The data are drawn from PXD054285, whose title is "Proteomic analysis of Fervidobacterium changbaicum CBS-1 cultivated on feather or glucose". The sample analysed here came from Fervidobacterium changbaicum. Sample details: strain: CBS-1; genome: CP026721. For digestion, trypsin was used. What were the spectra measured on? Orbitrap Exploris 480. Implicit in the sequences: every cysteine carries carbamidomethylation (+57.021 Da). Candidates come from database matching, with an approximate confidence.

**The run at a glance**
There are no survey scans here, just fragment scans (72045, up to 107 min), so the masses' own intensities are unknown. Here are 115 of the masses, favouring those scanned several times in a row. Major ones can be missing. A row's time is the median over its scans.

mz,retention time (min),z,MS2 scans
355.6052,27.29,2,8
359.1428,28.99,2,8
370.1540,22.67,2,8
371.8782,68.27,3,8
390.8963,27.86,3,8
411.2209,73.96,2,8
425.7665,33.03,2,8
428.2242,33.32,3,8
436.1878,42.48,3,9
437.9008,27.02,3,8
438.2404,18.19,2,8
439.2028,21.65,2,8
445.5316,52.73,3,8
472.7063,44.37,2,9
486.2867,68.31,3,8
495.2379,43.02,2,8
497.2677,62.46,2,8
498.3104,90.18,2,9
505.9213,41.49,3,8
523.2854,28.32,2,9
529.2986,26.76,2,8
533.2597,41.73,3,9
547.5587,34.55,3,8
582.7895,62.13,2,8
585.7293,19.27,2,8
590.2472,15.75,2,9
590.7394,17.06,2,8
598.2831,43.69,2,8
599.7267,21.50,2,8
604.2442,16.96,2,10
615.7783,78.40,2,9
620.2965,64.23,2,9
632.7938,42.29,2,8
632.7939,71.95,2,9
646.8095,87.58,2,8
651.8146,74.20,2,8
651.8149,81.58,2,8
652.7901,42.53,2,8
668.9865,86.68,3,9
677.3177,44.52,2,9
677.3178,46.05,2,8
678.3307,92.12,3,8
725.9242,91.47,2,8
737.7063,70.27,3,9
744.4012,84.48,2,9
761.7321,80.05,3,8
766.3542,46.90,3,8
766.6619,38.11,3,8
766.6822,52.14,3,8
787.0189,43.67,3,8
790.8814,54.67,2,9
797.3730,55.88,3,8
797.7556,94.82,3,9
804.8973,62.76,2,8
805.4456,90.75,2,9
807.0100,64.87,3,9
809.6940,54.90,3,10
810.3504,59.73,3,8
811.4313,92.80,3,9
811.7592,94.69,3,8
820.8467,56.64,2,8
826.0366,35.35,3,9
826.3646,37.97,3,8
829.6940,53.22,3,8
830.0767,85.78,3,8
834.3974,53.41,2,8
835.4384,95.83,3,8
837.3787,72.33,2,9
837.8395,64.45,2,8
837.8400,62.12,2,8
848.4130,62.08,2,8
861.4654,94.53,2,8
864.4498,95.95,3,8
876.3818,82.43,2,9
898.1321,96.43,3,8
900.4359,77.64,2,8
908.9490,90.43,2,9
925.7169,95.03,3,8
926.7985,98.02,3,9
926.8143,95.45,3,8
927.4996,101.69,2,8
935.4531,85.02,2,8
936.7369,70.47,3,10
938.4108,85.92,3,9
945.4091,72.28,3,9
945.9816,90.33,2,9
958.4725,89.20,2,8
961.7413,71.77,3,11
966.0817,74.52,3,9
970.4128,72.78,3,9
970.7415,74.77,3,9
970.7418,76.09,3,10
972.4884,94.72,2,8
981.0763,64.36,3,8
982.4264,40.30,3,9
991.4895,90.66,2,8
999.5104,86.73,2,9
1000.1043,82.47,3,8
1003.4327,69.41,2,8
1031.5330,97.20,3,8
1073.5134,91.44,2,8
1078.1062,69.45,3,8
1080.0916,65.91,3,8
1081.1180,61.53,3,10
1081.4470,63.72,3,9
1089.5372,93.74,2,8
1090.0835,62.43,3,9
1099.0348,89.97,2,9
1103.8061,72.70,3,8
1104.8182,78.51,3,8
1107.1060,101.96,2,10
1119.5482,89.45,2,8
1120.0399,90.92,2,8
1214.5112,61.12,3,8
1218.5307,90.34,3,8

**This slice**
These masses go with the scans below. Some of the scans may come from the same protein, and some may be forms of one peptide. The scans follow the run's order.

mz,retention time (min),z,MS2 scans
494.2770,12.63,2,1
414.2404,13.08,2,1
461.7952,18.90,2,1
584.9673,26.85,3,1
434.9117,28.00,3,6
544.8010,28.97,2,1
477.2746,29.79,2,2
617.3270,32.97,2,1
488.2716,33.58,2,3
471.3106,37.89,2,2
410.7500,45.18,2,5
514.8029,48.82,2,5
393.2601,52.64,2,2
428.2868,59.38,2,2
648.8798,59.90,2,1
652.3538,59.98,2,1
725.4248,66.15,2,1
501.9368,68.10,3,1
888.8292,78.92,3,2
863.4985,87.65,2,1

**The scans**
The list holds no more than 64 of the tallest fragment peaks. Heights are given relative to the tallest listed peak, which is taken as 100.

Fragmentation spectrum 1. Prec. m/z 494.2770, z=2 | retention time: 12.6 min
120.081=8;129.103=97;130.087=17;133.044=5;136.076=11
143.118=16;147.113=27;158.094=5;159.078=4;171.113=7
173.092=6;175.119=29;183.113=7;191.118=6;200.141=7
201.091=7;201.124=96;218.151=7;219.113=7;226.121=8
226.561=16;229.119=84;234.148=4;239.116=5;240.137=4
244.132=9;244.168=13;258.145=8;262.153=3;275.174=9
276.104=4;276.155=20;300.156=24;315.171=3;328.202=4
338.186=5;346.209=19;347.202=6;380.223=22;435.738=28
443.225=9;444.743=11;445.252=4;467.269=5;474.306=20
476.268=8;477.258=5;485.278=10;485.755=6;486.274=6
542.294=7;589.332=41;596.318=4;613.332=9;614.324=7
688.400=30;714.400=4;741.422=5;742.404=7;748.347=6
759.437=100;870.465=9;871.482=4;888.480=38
Ions assigned: 147.113 is y1 | 218.151 is y2 | 275.174 is y3 | 346.209 is y4 | 474.306 is y5 | 589.332 is y6 | 688.400 is y7 | 759.437 is y8 | 380.223 is y8++ | 888.480 is y9 | 444.743 is y9++ | 229.119 is b2 | 300.156 is b3 | 129.103 is y1-H2O | 130.087 is y1-NH3 | 200.141 is y2-H2O | 258.145 is y3-NH3 | 328.202 is y4-H2O | 741.422 is y8-H2O | 742.404 is y8-NH3 | 870.465 is y9-H2O | 435.738 is y9-H2O++ | 201.124 is a2 | 485.278 is precursor-H2O++ | 143.118 is int AV-CO | 171.113 is int AV | 244.132 is int DK
Hits:
1. VEAVDKAGAK (prob. 99%)
Source protein: Ig-like domain (Group 3) (CBS1_04245, A0ABX5QRR5)

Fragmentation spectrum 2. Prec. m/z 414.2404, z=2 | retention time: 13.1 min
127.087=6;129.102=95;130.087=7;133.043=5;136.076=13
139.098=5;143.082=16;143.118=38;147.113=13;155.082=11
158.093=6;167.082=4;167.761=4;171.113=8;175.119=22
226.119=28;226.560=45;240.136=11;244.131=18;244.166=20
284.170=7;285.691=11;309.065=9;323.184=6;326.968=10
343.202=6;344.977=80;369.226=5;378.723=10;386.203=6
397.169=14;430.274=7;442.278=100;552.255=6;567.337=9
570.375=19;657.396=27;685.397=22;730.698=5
Ions assigned: 175.119 is y1 | 442.278 is y4 | 570.375 is y5 | 285.691 is y5++ | 685.397 is y6 | 343.202 is y6++ | 378.723 is y7++ | 143.082 is b2 | 386.203 is b4 | 158.093 is y1-NH3
Hits:
1. AADKPLGR (prob. 99%)
Source protein: Large ribosomal subunit protein uL13 (rplM, A0ABX5QTZ7)

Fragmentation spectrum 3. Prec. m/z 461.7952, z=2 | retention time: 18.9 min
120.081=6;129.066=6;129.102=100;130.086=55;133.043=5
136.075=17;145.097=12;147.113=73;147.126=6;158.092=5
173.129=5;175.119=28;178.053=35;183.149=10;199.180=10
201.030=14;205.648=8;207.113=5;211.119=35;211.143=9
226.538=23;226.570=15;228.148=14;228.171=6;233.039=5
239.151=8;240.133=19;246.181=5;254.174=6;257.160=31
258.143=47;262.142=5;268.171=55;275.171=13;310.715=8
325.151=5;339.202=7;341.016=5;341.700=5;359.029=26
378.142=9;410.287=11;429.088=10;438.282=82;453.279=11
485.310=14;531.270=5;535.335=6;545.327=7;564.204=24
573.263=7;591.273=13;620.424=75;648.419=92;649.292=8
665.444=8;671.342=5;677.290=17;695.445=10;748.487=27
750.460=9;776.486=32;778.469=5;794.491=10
Ions assigned: 147.113 is y1 | 275.171 is y2 | 485.310 is y4 | 695.445 is y6 | 228.148 is b2 | 438.282 is b4 | 535.335 is b5 | 268.171 is b5++ | 648.419 is b6 | 129.102 is y1-H2O | 130.086 is y1-NH3 | 257.160 is y2-H2O | 258.143 is y2-NH3 | 211.119 is b2-NH3 | 410.287 is a4 | 620.424 is a6 | 453.279 is precursor-NH3++ | 183.149 is int PL-CO | 211.143 is int PL | 339.202 is int PIQ
Hits:
1. ARPLPIQK (prob. 98%)
Source protein: Large ribosomal subunit protein uL13 (rplM, A0ABX5QTZ7)

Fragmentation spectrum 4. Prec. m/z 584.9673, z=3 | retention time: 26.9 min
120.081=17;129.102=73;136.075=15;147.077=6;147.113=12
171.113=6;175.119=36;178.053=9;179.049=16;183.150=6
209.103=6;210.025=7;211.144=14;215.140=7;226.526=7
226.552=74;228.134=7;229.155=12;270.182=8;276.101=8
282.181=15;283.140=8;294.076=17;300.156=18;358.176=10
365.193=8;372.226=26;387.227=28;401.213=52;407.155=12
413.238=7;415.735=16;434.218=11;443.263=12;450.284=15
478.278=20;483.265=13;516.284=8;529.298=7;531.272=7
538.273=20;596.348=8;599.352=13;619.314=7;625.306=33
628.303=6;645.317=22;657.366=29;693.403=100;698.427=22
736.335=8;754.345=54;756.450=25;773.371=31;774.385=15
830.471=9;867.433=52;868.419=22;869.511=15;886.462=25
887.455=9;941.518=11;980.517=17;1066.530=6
Ions assigned: 175.119 is y1 | 401.213 is y3 | 538.273 is y4 | 625.306 is y5 | 754.345 is y6 | 867.433 is y7 | 434.218 is y7++ | 980.517 is y8 | 619.314 is y10++ | 516.284 is b5 | 645.317 is b6 | 773.371 is b7 | 886.462 is b8 | 736.335 is y6-H2O | 628.303 is b6-NH3
Hits:
1. KSQTAEQILESHPER (prob. 99%)
Source protein: Large ribosomal subunit protein uL13 (rplM, A0ABX5QTZ7)

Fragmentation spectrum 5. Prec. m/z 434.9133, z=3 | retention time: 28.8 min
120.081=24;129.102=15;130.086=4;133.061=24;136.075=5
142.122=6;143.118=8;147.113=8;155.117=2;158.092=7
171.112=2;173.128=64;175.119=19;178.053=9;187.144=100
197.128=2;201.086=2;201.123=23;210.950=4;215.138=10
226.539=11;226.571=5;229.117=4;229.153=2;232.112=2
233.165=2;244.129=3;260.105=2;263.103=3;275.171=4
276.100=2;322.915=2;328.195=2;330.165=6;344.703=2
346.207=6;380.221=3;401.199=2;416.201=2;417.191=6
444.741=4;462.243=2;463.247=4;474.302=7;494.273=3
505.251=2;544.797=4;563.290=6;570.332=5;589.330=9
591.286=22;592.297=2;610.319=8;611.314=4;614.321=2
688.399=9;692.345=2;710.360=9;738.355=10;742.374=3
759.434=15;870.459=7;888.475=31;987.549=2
Compared with scan 1, this peptide measures about 315.18 Da heavier. Shared peaks include that scan's y4, y5, y6, y7, y8, y8++, y9 and y9++.
Ions assigned: 147.113 is y1 | 275.171 is y3 | 346.207 is y4 | 474.302 is y5 | 589.330 is y6 | 688.399 is y7 | 344.703 is y7++ | 759.434 is y8 | 380.221 is y8++ | 888.475 is y9 | 444.741 is y9++ | 987.549 is y10 | 494.273 is y10++ | 544.797 is y11++ | 215.138 is b2 | 129.102 is y1-H2O | 130.086 is y1-NH3 | 201.123 is y2-NH3 | 328.195 is y4-H2O | 870.459 is y9-H2O | 197.128 is b2-H2O | 187.144 is a2 | 143.118 is int AV-CO | 171.112 is int AV | 201.086 is int EA | 229.117 is int VE | 244.129 is int DK | 330.165 is int TVE | 401.199 is int TVEA
Hits:
1. TITVEAVDKAGAK (prob. 99%)
Source protein: Ig-like domain (Group 3) (CBS1_04245, A0ABX5QRR5)

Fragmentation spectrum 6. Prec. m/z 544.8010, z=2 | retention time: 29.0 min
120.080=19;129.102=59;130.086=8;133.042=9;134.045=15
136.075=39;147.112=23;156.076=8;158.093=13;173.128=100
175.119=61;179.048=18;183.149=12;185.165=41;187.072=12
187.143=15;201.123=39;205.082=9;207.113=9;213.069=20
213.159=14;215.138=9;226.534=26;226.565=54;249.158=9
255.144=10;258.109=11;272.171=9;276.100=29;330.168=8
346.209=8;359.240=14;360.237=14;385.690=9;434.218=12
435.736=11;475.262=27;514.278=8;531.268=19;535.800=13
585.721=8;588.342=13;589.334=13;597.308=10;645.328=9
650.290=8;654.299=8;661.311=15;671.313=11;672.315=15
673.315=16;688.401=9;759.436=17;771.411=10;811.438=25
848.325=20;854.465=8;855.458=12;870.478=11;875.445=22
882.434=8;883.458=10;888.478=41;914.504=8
Against scan 1, the neutral mass is about 101.05 Da heavier. Recurring here: that scan's y1, y4, y6, y7, y8 and y9. Shifted by that mass: scan 1's b2 to 330.168 (b3 here).
Ions assigned: 147.112 is y1 | 346.209 is y4 | 589.334 is y6 | 688.401 is y7 | 759.436 is y8 | 888.478 is y9 | 201.123 is b2 | 330.168 is b3 | 129.102 is y1-H2O | 130.086 is y1-NH3 | 870.478 is y9-H2O | 435.736 is y9-H2O++ | 173.128 is a2 | 535.800 is precursor-H2O++
Hits:
1. TVEAVDKAGAK (prob. 99%)
Source protein: Ig-like domain (Group 3) (CBS1_04245, A0ABX5QRR5)

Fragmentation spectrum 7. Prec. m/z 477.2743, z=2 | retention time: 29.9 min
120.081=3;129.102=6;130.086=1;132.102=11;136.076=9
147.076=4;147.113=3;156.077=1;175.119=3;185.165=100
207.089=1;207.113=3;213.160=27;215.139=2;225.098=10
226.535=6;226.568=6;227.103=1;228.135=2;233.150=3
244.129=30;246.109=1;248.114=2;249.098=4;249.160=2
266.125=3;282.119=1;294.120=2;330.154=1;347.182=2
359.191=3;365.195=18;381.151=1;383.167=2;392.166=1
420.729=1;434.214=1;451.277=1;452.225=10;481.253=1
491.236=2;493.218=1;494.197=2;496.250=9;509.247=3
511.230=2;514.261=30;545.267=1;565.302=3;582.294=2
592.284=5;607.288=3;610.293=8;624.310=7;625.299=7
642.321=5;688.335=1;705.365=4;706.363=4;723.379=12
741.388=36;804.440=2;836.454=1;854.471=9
Ions assigned: 132.102 is y1 | 233.150 is y2 | 514.261 is y5 | 642.321 is y6 | 741.388 is y7 | 854.471 is y8 | 213.160 is b2 | 215.139 is y2-H2O | 359.191 is y4-H2O | 496.250 is y5-H2O | 624.310 is y6-H2O | 625.299 is y6-NH3 | 723.379 is y7-H2O | 804.440 is b8-H2O | 185.165 is a2 | 207.089 is int HS-H2O | 225.098 is int HS | 228.135 is int VQ | 246.109 is int SGT | 266.125 is int QH | 282.119 is int HSG | 365.195 is int VQH | 383.167 is int HSGT | 452.225 is int VQHS
Hits:
1. VIVQHSGTL (prob. 99%)
Source protein: Ig-like domain (Group 3) (CBS1_04245, A0ABX5QRR5)

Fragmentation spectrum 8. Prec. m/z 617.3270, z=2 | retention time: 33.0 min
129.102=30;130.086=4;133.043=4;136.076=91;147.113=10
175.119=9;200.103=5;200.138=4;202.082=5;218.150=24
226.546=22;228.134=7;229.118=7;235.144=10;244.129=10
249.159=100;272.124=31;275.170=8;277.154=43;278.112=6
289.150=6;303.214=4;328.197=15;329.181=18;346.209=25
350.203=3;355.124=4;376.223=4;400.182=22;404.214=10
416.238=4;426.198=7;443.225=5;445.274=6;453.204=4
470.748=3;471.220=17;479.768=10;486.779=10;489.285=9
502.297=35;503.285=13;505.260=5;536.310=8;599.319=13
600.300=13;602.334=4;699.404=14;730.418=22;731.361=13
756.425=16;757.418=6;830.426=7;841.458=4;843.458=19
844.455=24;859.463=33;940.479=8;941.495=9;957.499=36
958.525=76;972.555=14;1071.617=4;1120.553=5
Ions assigned: 147.113 is y1 | 218.150 is y2 | 275.170 is y3 | 404.214 is y4 | 503.285 is y5 | 699.404 is y7 | 350.203 is y7++ | 756.425 is y8 | 843.458 is y9 | 957.499 is y10 | 1120.553 is y11 | 277.154 is b2 | 129.102 is y1-H2O | 130.086 is y1-NH3 | 200.138 is y2-H2O | 940.479 is y10-NH3 | 249.159 is a2 | 202.082 is int NS | 229.118 is int VE | 278.112 is int YN | 136.076 is imm. Y
Hits:
1. LYNSGPVVEGAK (prob. 99%)
Source protein: Ig-like domain (Group 3) (CBS1_04245, A0ABX5QRR5)

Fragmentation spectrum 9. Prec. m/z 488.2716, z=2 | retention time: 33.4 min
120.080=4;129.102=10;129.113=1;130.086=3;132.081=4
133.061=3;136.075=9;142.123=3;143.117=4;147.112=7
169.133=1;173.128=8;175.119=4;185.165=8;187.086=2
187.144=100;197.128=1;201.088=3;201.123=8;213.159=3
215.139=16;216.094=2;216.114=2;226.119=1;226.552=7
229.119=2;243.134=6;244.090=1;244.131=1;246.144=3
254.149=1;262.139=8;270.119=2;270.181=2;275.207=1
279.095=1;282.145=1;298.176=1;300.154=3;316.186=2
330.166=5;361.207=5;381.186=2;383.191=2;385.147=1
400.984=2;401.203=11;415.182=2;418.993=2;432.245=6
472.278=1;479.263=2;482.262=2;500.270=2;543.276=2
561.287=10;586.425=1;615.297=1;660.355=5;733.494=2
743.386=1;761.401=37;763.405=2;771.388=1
Relative to scan 5, the neutral mass is about 327.19 Da lighter. Shared peaks include scan 5's b2 and y1. Shifted by that mass: scan 5's y6 to 262.139 (y2 here), y7 to 361.207 (y3 here), y8 to 432.245 (y4 here), y9 to 561.287 (y5 here), y10 to 660.355 (y6 here).
Ions assigned: 147.112 is y1 | 262.139 is y2 | 361.207 is y3 | 432.245 is y4 | 561.287 is y5 | 660.355 is y6 | 761.401 is y7 | 215.139 is b2 | 316.186 is b3 | 129.102 is y1-H2O | 130.086 is y1-NH3 | 244.131 is y2-H2O | 543.276 is y5-H2O | 743.386 is y7-H2O | 197.128 is b2-H2O | 298.176 is b3-H2O | 187.144 is a2 | 479.263 is precursor-H2O++ | 173.128 is int TV-CO | 201.088 is int EA | 201.123 is int TV | 229.119 is int VE | 282.145 is int VEA-H2O | 300.154 is int VEA | 330.166 is int TVE | 401.203 is int TVEA | 415.182 is int EAVD
Hits:
1. TITVEAVDK (prob. 99%)
Source protein: Ig-like domain (Group 3) (CBS1_04245, A0ABX5QRR5)

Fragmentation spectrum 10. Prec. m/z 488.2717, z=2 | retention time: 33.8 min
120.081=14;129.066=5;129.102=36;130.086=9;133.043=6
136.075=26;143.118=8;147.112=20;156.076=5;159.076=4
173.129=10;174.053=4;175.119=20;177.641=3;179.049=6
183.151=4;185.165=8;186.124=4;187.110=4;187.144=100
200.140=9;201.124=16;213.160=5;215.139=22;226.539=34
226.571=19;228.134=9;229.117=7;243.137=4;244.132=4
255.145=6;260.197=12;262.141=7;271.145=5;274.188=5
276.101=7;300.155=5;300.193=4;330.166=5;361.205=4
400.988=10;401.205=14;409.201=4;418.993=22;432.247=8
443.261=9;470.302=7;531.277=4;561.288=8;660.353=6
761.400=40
The same precursor as scan 9 and at about the same time. Shared peaks include that scan's b2, y1, y2, y3, y4, y5, y6 and y7.
Ions assigned: 147.112 is y1 | 262.141 is y2 | 361.205 is y3 | 432.247 is y4 | 561.288 is y5 | 660.353 is y6 | 761.400 is y7 | 215.139 is b2 | 129.102 is y1-H2O | 130.086 is y1-NH3 | 244.132 is y2-H2O | 187.144 is a2 | 300.155 is int VEA | 330.166 is int TVE | 401.205 is int TVEA
Hits:
1. TITVEAVDK (prob. 99%)
Source protein: Ig-like domain (Group 3) (CBS1_04245, A0ABX5QRR5)

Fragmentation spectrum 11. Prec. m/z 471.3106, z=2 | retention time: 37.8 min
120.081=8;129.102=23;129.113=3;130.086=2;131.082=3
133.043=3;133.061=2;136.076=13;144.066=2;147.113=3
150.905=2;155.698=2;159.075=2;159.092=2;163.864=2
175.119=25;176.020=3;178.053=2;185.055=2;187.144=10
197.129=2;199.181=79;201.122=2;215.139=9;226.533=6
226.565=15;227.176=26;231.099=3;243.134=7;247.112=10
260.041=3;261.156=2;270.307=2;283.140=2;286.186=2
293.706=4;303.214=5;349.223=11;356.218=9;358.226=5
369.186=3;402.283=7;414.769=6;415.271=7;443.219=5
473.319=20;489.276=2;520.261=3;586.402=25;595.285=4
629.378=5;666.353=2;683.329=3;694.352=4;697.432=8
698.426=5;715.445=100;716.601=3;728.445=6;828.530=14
Ions assigned: 175.119 is y1 | 303.214 is y2 | 402.283 is y3 | 473.319 is y4 | 586.402 is y5 | 293.706 is y5++ | 715.445 is y6 | 358.226 is y6++ | 828.530 is y7 | 414.769 is y7++ | 227.176 is b2 | 356.218 is b3 | 286.186 is y2-NH3 | 697.432 is y6-H2O | 698.426 is y6-NH3 | 349.223 is y6-H2O++ | 199.181 is a2 | 215.139 is int IE-CO | 243.134 is int IE | 129.113 is imm. R | 415.271 is y7++ isotope
Hits:
1. LIELAVKR (prob. 99%)
Source protein: Large ribosomal subunit protein uL13 (rplM, A0ABX5QTZ7)

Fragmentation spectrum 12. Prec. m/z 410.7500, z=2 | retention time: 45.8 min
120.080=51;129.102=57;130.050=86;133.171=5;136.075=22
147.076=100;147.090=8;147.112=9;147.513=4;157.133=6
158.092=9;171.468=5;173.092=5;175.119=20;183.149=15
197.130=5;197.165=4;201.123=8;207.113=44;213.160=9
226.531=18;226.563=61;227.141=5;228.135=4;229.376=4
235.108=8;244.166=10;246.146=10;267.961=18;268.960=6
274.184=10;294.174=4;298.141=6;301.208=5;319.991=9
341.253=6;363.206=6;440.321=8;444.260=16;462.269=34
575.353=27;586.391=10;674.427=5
Ions assigned: 147.076 is y1 | 246.146 is y2 | 586.391 is y5 | 235.108 is b2 | 363.206 is b3 | 462.269 is b4 | 575.353 is b5 | 674.427 is b6 | 130.050 is y1-NH3 | 228.135 is y2-H2O | 444.260 is b4-H2O | 207.113 is a2 | 213.160 is int VI | 341.253 is int KVI | 440.321 is int KVIV | 120.080 is imm. F
Hits:
1. SFKVIVQ (prob. 95%)
Source protein: Ig-like domain (Group 3) (CBS1_04245, A0ABX5QRR5)

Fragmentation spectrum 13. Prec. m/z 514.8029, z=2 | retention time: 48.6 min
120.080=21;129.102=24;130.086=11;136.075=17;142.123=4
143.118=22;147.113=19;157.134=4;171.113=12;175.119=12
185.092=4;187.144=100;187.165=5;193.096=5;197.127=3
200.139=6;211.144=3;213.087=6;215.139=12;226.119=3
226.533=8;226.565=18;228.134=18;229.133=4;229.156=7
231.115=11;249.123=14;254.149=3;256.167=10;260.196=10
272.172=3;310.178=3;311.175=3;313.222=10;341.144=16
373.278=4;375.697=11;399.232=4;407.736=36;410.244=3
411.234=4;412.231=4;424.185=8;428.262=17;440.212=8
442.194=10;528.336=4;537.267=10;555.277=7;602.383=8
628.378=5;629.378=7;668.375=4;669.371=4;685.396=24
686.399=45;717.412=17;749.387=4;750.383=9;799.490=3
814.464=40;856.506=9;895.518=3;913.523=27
Ions assigned: 147.113 is y1 | 260.196 is y2 | 373.278 is y3 | 602.383 is y5 | 717.412 is y6 | 814.464 is y7 | 407.736 is y7++ | 215.139 is b2 | 555.277 is b5 | 129.102 is y1-H2O | 130.086 is y1-NH3 | 229.156 is y4-NH3++ | 197.127 is b2-H2O | 537.267 is b5-H2O | 187.144 is a2 | 341.144 is int PDQ | 442.194 is int PDQT
Hits:
1. TIPDQTILK (prob. 99%)
Source protein: Ig-like domain (Group 3) (CBS1_04245, A0ABX5QRR5)

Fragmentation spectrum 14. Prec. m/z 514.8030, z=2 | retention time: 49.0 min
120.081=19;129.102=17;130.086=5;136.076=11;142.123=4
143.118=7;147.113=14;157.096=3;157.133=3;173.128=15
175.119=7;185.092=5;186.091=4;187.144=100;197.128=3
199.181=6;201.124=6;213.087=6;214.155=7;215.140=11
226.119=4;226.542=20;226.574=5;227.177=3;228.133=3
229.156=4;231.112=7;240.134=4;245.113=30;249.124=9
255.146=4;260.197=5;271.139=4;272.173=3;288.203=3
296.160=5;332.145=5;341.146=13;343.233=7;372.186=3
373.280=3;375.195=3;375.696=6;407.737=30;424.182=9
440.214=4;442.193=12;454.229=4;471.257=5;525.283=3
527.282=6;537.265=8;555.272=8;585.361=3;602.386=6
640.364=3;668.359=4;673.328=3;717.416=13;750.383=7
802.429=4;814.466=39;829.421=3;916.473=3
The same precursor as scan 13 and at about the same time. Recurring here: scan 13's b5, y1, y2, y3, y5, y6, y7 and y7++.
Ions assigned: 147.113 is y1 | 260.197 is y2 | 373.280 is y3 | 602.386 is y5 | 717.416 is y6 | 814.466 is y7 | 407.737 is y7++ | 215.140 is b2 | 555.272 is b5 | 129.102 is y1-H2O | 130.086 is y1-NH3 | 229.156 is y4-NH3++ | 585.361 is y5-NH3 | 197.128 is b2-H2O | 537.265 is b5-H2O | 187.144 is a2 | 527.282 is a5 | 185.092 is int PD-CO | 199.181 is int IL-CO | 213.087 is int PD | 227.177 is int IL | 341.146 is int PDQ | 442.193 is int PDQT | 454.229 is int IPDQ | 668.359 is int PDQTIL
Hits:
1. TIPDQTILK (prob. 99%)
Source protein: Ig-like domain (Group 3) (CBS1_04245, A0ABX5QRR5)

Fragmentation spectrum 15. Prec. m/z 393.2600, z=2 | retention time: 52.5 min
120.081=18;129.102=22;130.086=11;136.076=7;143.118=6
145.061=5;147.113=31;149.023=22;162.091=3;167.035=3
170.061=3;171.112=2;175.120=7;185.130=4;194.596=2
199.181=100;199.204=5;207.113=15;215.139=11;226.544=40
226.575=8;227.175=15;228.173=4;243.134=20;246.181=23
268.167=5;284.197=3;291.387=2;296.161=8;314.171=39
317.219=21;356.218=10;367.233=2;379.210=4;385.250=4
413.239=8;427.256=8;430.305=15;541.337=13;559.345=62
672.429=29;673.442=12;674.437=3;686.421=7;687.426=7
Against scan 11, the neutral mass is about 156.10 Da lighter. The peaks in common include that scan's b2 and b3. Moved by the same mass: that scan's y2 to 147.113 (y1 here), y3 to 246.181 (y2 here), y4 to 317.219 (y3 here), y5 to 430.305 (y4 here), y6 to 559.345 (y5 here).
Ions assigned: 147.113 is y1 | 246.181 is y2 | 317.219 is y3 | 430.305 is y4 | 559.345 is y5 | 672.429 is y6 | 227.175 is b2 | 356.218 is b3 | 129.102 is y1-H2O | 130.086 is y1-NH3 | 541.337 is y5-H2O | 199.181 is a2 | 143.118 is int AV-CO | 171.112 is int AV | 185.130 is int LA | 215.139 is int IE-CO | 243.134 is int IE | 284.197 is int LAV | 296.161 is int ELA-H2O | 314.171 is int ELA | 413.239 is int ELAV | 427.256 is int IELA
Hits:
1. LIELAVK (prob. 95%)
Source protein: Large ribosomal subunit protein uL13 (rplM, A0ABX5QTZ7)

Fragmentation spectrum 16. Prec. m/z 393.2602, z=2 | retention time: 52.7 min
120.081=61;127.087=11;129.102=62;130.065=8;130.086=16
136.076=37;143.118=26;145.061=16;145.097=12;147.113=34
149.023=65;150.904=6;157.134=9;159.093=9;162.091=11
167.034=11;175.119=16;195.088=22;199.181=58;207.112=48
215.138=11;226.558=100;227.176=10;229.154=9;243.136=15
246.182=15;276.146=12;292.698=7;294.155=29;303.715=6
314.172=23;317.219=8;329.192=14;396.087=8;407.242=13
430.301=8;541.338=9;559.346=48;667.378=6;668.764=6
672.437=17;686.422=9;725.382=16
Same precursor as scan 15 and at about the same time. Shared peaks include that scan's b2, y1, y2, y3, y4, y5 and y6.
Ions assigned: 147.113 is y1 | 246.182 is y2 | 317.219 is y3 | 430.301 is y4 | 559.346 is y5 | 672.437 is y6 | 227.176 is b2 | 129.102 is y1-H2O | 130.086 is y1-NH3 | 229.154 is y2-NH3 | 541.338 is y5-H2O | 199.181 is a2 | 314.172 is int ELA
Hits:
1. LIELAVK (prob. 90%)
2. LLEIGIK (prob. 10%)
More than one peptide fits the precursor and some of the fragments.
Source protein: Large ribosomal subunit protein uL13 (rplM, A0ABX5QTZ7)

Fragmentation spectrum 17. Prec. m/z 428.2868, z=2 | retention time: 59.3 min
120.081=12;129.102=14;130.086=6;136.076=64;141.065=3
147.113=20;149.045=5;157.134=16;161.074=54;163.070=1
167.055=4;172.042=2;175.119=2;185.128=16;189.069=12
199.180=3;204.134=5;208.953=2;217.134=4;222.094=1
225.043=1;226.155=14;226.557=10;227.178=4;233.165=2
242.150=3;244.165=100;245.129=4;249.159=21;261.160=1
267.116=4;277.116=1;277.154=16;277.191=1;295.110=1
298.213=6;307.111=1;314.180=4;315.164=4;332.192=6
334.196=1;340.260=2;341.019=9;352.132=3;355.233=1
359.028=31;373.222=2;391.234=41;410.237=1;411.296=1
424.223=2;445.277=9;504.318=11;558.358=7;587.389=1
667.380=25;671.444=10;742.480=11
Ions assigned: 147.113 is y1 | 204.134 is y2 | 332.192 is y3 | 445.277 is y4 | 558.358 is y5 | 671.444 is y6 | 742.480 is y7 | 185.128 is b2 | 298.213 is b3 | 411.296 is b4 | 129.102 is y1-H2O | 130.086 is y1-NH3 | 314.180 is y3-H2O | 315.164 is y3-NH3 | 157.134 is a2
Hits:
1. IALLLQGK (prob. 99%)
Source protein: Large ribosomal subunit protein uL13 (rplM, A0ABX5QTZ7)

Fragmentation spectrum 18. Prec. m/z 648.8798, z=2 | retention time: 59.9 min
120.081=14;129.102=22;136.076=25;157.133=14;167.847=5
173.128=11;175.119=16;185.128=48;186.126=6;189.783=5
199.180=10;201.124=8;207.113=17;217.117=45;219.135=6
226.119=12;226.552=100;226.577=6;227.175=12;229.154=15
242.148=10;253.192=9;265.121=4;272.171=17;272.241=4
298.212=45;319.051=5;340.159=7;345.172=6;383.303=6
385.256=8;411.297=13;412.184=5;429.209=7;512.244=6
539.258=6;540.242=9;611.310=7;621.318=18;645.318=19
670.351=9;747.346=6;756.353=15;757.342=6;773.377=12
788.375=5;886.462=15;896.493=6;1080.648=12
Against scan 17, this peptide measures about 441.19 Da heavier. Shared peaks include scan 17's b2, b3 and b4. Moved by the same mass: scan 17's y2 to 645.318 (y6 here), y3 to 773.377 (y7 here), y4 to 886.462 (y8 here).
Ions assigned: 217.117 is y2 | 645.318 is y6 | 773.377 is y7 | 886.462 is y8 | 185.128 is b2 | 298.212 is b3 | 411.297 is b4 | 1080.648 is b10 | 756.353 is y7-NH3 | 157.133 is a2 | 383.303 is a4 | 429.209 is int GKNE
Hits:
1. IALLLQGKNEPT (prob. 99%)
Source protein: Large ribosomal subunit protein uL13 (rplM, A0ABX5QTZ7)

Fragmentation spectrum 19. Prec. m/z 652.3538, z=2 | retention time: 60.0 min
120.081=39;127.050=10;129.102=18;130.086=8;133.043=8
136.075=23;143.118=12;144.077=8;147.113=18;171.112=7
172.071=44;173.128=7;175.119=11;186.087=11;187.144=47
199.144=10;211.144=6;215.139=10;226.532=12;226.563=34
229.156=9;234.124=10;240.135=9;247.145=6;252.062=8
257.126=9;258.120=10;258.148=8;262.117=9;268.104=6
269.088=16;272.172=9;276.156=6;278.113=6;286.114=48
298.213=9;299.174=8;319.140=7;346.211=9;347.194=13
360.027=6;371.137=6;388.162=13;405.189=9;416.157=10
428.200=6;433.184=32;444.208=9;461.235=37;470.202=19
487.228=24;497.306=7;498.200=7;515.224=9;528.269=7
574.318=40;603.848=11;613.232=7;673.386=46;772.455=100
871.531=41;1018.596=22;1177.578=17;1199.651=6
Ions assigned: 147.113 is y1 | 276.156 is y2 | 347.194 is y3 | 461.235 is y4 | 574.318 is y5 | 673.386 is y6 | 772.455 is y7 | 871.531 is y8 | 1018.596 is y9 | 172.071 is b2 | 286.114 is b3 | 433.184 is b4 | 129.102 is y1-H2O | 130.086 is y1-NH3 | 258.148 is y2-H2O | 444.208 is y4-NH3 | 268.104 is b3-H2O | 269.088 is b3-NH3 | 416.157 is b4-NH3 | 515.224 is b5-NH3 | 144.077 is a2 | 258.120 is a3 | 405.189 is a4 | 186.087 is int NA | 199.144 is int VV | 234.124 is int NF-CO | 247.145 is int FV | 262.117 is int NF | 298.213 is int VVV | 299.174 is int INA | 319.140 is int GNF | 346.211 is int FVV | 120.081 is imm. F
Hits:
1. NGNFVVVINAEK (prob. 99%)
Source protein: Large ribosomal subunit protein uL13 (rplM, A0ABX5QTZ7)

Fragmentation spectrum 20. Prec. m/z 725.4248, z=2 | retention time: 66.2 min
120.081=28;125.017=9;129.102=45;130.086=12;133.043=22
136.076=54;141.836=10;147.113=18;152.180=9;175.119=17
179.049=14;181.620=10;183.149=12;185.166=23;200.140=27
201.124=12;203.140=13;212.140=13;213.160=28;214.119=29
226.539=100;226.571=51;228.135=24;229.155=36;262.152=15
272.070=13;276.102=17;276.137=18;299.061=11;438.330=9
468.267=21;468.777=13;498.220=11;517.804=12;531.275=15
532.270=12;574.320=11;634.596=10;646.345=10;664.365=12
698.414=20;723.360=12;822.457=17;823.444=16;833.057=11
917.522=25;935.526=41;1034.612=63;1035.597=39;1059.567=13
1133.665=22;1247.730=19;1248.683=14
Ions assigned: 203.140 is y2 | 213.160 is b2 | 664.365 is b6 | 822.457 is b8 | 935.526 is b9 | 468.267 is b9++ | 1034.612 is b10 | 517.804 is b10++ | 1133.665 is b11 | 1247.730 is b12 | 917.522 is b9-H2O | 185.166 is a2
Hits:
1. VIVQHSGTLVVNIA (prob. 99%)
Source protein: Ig-like domain (Group 3) (CBS1_04245, A0ABX5QRR5)

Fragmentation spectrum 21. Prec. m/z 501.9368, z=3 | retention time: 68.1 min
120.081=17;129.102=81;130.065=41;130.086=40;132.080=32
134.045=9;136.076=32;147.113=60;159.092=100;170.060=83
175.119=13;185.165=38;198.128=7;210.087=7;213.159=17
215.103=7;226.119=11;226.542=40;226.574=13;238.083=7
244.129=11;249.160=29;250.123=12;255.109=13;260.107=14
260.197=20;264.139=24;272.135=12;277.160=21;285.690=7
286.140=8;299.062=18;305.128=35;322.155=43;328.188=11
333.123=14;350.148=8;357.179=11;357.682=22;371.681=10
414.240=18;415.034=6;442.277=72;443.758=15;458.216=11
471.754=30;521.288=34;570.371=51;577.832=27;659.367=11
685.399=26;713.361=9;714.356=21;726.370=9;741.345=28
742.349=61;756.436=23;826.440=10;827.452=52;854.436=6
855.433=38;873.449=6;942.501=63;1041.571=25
Compared with scan 2, the neutral mass is about 676.32 Da heavier. The peaks in common include scan 2's y1, y4, y5, y5++ and y6.
Ions assigned: 175.119 is y1 | 442.277 is y4 | 570.371 is y5 | 285.690 is y5++ | 685.399 is y6 | 756.436 is y7 | 414.240 is y8++ | 942.501 is y9 | 471.754 is y9++ | 1041.571 is y10 | 521.288 is y10++ | 577.832 is y11++ | 659.367 is y12++ | 350.148 is b2 | 322.155 is a2 | 286.140 is int VDA | 328.188 is int LVD | 357.179 is int VDAA | 136.076 is imm. Y | 159.092 is imm. W
Hits:
1. WYLVDAADKPLGR (prob. 99%)
Source protein: Large ribosomal subunit protein uL13 (rplM, A0ABX5QTZ7)

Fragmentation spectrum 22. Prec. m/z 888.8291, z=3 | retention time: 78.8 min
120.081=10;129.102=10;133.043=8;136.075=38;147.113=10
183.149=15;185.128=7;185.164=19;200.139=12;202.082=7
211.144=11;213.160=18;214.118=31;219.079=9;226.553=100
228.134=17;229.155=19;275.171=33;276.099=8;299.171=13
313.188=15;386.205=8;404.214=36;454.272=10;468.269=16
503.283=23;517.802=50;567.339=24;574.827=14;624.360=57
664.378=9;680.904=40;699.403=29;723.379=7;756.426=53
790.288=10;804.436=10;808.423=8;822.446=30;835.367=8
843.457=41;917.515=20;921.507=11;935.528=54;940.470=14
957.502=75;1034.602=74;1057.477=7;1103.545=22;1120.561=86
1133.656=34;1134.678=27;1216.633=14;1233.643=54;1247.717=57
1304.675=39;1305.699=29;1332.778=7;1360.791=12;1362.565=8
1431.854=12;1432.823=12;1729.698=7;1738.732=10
Against scan 20, the neutral mass is about 1214.63 Da heavier. Recurring here: that scan's b6, b8, b9, b9++, b10, b10++, b11 and b12.
Ions assigned: 147.113 is y1 | 275.171 is y3 | 404.214 is y4 | 503.283 is y5 | 699.403 is y7 | 756.426 is y8 | 843.457 is y9 | 957.502 is y10 | 1120.561 is y11 | 1233.643 is y12 | 1304.675 is y13 | 213.160 is b2 | 664.378 is b6 | 822.446 is b8 | 935.528 is b9 | 468.269 is b9++ | 1034.602 is b10 | 517.802 is b10++ | 1133.656 is b11 | 567.339 is b11++ | 1247.717 is b12 | 624.360 is b12++ | 1360.791 is b13 | 680.904 is b13++ | 129.102 is y1-H2O | 200.139 is y2-H2O | 386.205 is y4-H2O | 940.470 is y10-NH3 | 1103.545 is y11-NH3 | 1216.633 is y12-NH3 | 804.436 is b8-H2O | 917.515 is b9-H2O | 185.164 is a2 | 185.128 is int IA | 202.082 is int NS | 214.118 is int VN | 228.134 is int VQ | 299.171 is int NIA | 313.188 is int VVN | 136.075 is imm. Y
Hits:
1. VIVQHSGTLVVNIALYNSGPVVEGAK (prob. 99%)
Source protein: Ig-like domain (Group 3) (CBS1_04245, A0ABX5QRR5)

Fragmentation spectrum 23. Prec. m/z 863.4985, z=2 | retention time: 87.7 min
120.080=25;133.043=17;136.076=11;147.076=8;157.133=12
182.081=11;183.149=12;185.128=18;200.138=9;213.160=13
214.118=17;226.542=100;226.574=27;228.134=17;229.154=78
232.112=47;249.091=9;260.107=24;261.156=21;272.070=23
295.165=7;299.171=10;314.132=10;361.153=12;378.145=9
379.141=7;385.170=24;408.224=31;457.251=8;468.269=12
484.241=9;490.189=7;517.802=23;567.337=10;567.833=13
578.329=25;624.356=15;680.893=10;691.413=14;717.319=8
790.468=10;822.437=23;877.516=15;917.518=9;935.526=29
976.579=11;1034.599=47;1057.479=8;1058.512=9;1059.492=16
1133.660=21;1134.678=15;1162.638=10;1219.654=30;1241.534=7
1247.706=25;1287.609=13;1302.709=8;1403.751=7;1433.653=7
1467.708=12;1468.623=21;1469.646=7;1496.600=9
Against scan 20, this peptide measures about 276.15 Da heavier. The peaks in common include that scan's b2, b9, b9++, b10, b10++, b11 and b12.
Ions assigned: 182.081 is y1 | 295.165 is y2 | 213.160 is b2 | 822.437 is b8 | 935.526 is b9 | 468.269 is b9++ | 1034.599 is b10 | 517.802 is b10++ | 1133.660 is b11 | 567.337 is b11++ | 1247.706 is b12 | 624.356 is b12++ | 680.893 is b13++ | 917.518 is b9-H2O | 299.171 is int NIA | 136.076 is imm. Y
Hits:
1. VIVQHSGTLVVNIALY (prob. 99%)
Source protein: Ig-like domain (Group 3) (CBS1_04245, A0ABX5QRR5)

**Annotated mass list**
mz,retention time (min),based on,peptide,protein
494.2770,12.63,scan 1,VEAVDKAGAK,Ig-like domain (Group 3) (A0ABX5QRR5)
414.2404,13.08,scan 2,AADKPLGR,rplM
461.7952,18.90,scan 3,ARPLPIQK,rplM
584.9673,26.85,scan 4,KSQTAEQILESHPER,rplM
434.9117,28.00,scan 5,TITVEAVDKAGAK,Ig-like domain (Group 3) (A0ABX5QRR5)
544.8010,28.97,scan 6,TVEAVDKAGAK,Ig-like domain (Group 3) (A0ABX5QRR5)
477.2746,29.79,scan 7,VIVQHSGTL,Ig-like domain (Group 3) (A0ABX5QRR5)
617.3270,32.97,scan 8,LYNSGPVVEGAK,Ig-like domain (Group 3) (A0ABX5QRR5)
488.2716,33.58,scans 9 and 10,TITVEAVDK,Ig-like domain (Group 3) (A0ABX5QRR5)
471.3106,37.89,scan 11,LIELAVKR,rplM
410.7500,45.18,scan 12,SFKVIVQ,Ig-like domain (Group 3) (A0ABX5QRR5)
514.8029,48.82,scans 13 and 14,TIPDQTILK,Ig-like domain (Group 3) (A0ABX5QRR5)
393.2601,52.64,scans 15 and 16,LIELAVK,rplM
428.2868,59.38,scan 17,IALLLQGK,rplM
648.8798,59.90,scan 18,IALLLQGKNEPT,rplM
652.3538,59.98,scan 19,NGNFVVVINAEK,rplM
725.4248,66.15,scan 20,VIVQHSGTLVVNIA,Ig-like domain (Group 3) (A0ABX5QRR5)
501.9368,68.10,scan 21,WYLVDAADKPLGR,rplM
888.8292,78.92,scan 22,VIVQHSGTLVVNIALYNSGPVVEGAK,Ig-like domain (Group 3) (A0ABX5QRR5)
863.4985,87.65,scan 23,VIVQHSGTLVVNIALY,Ig-like domain (Group 3) (A0ABX5QRR5)

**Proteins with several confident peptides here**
- Scans 1, 5, 6, 7, 8, 9, 10, 12, 13, 14, 20, 22 and 23: 11 peptides of Ig-like domain (Group 3) (CBS1_04245, A0ABX5QRR5). These scans cover residues 37-45, 93-105 and 109-137 of its 656 residues.
- Scans 2, 3, 4, 11, 15, 16, 17, 18, 19 and 21: 9 peptides of Large ribosomal subunit protein uL13 (rplM, A0ABX5QTZ7). These scans cover residues 2-9, 19-31, 36-47, 54-65 and 89-111 of its 147 residues.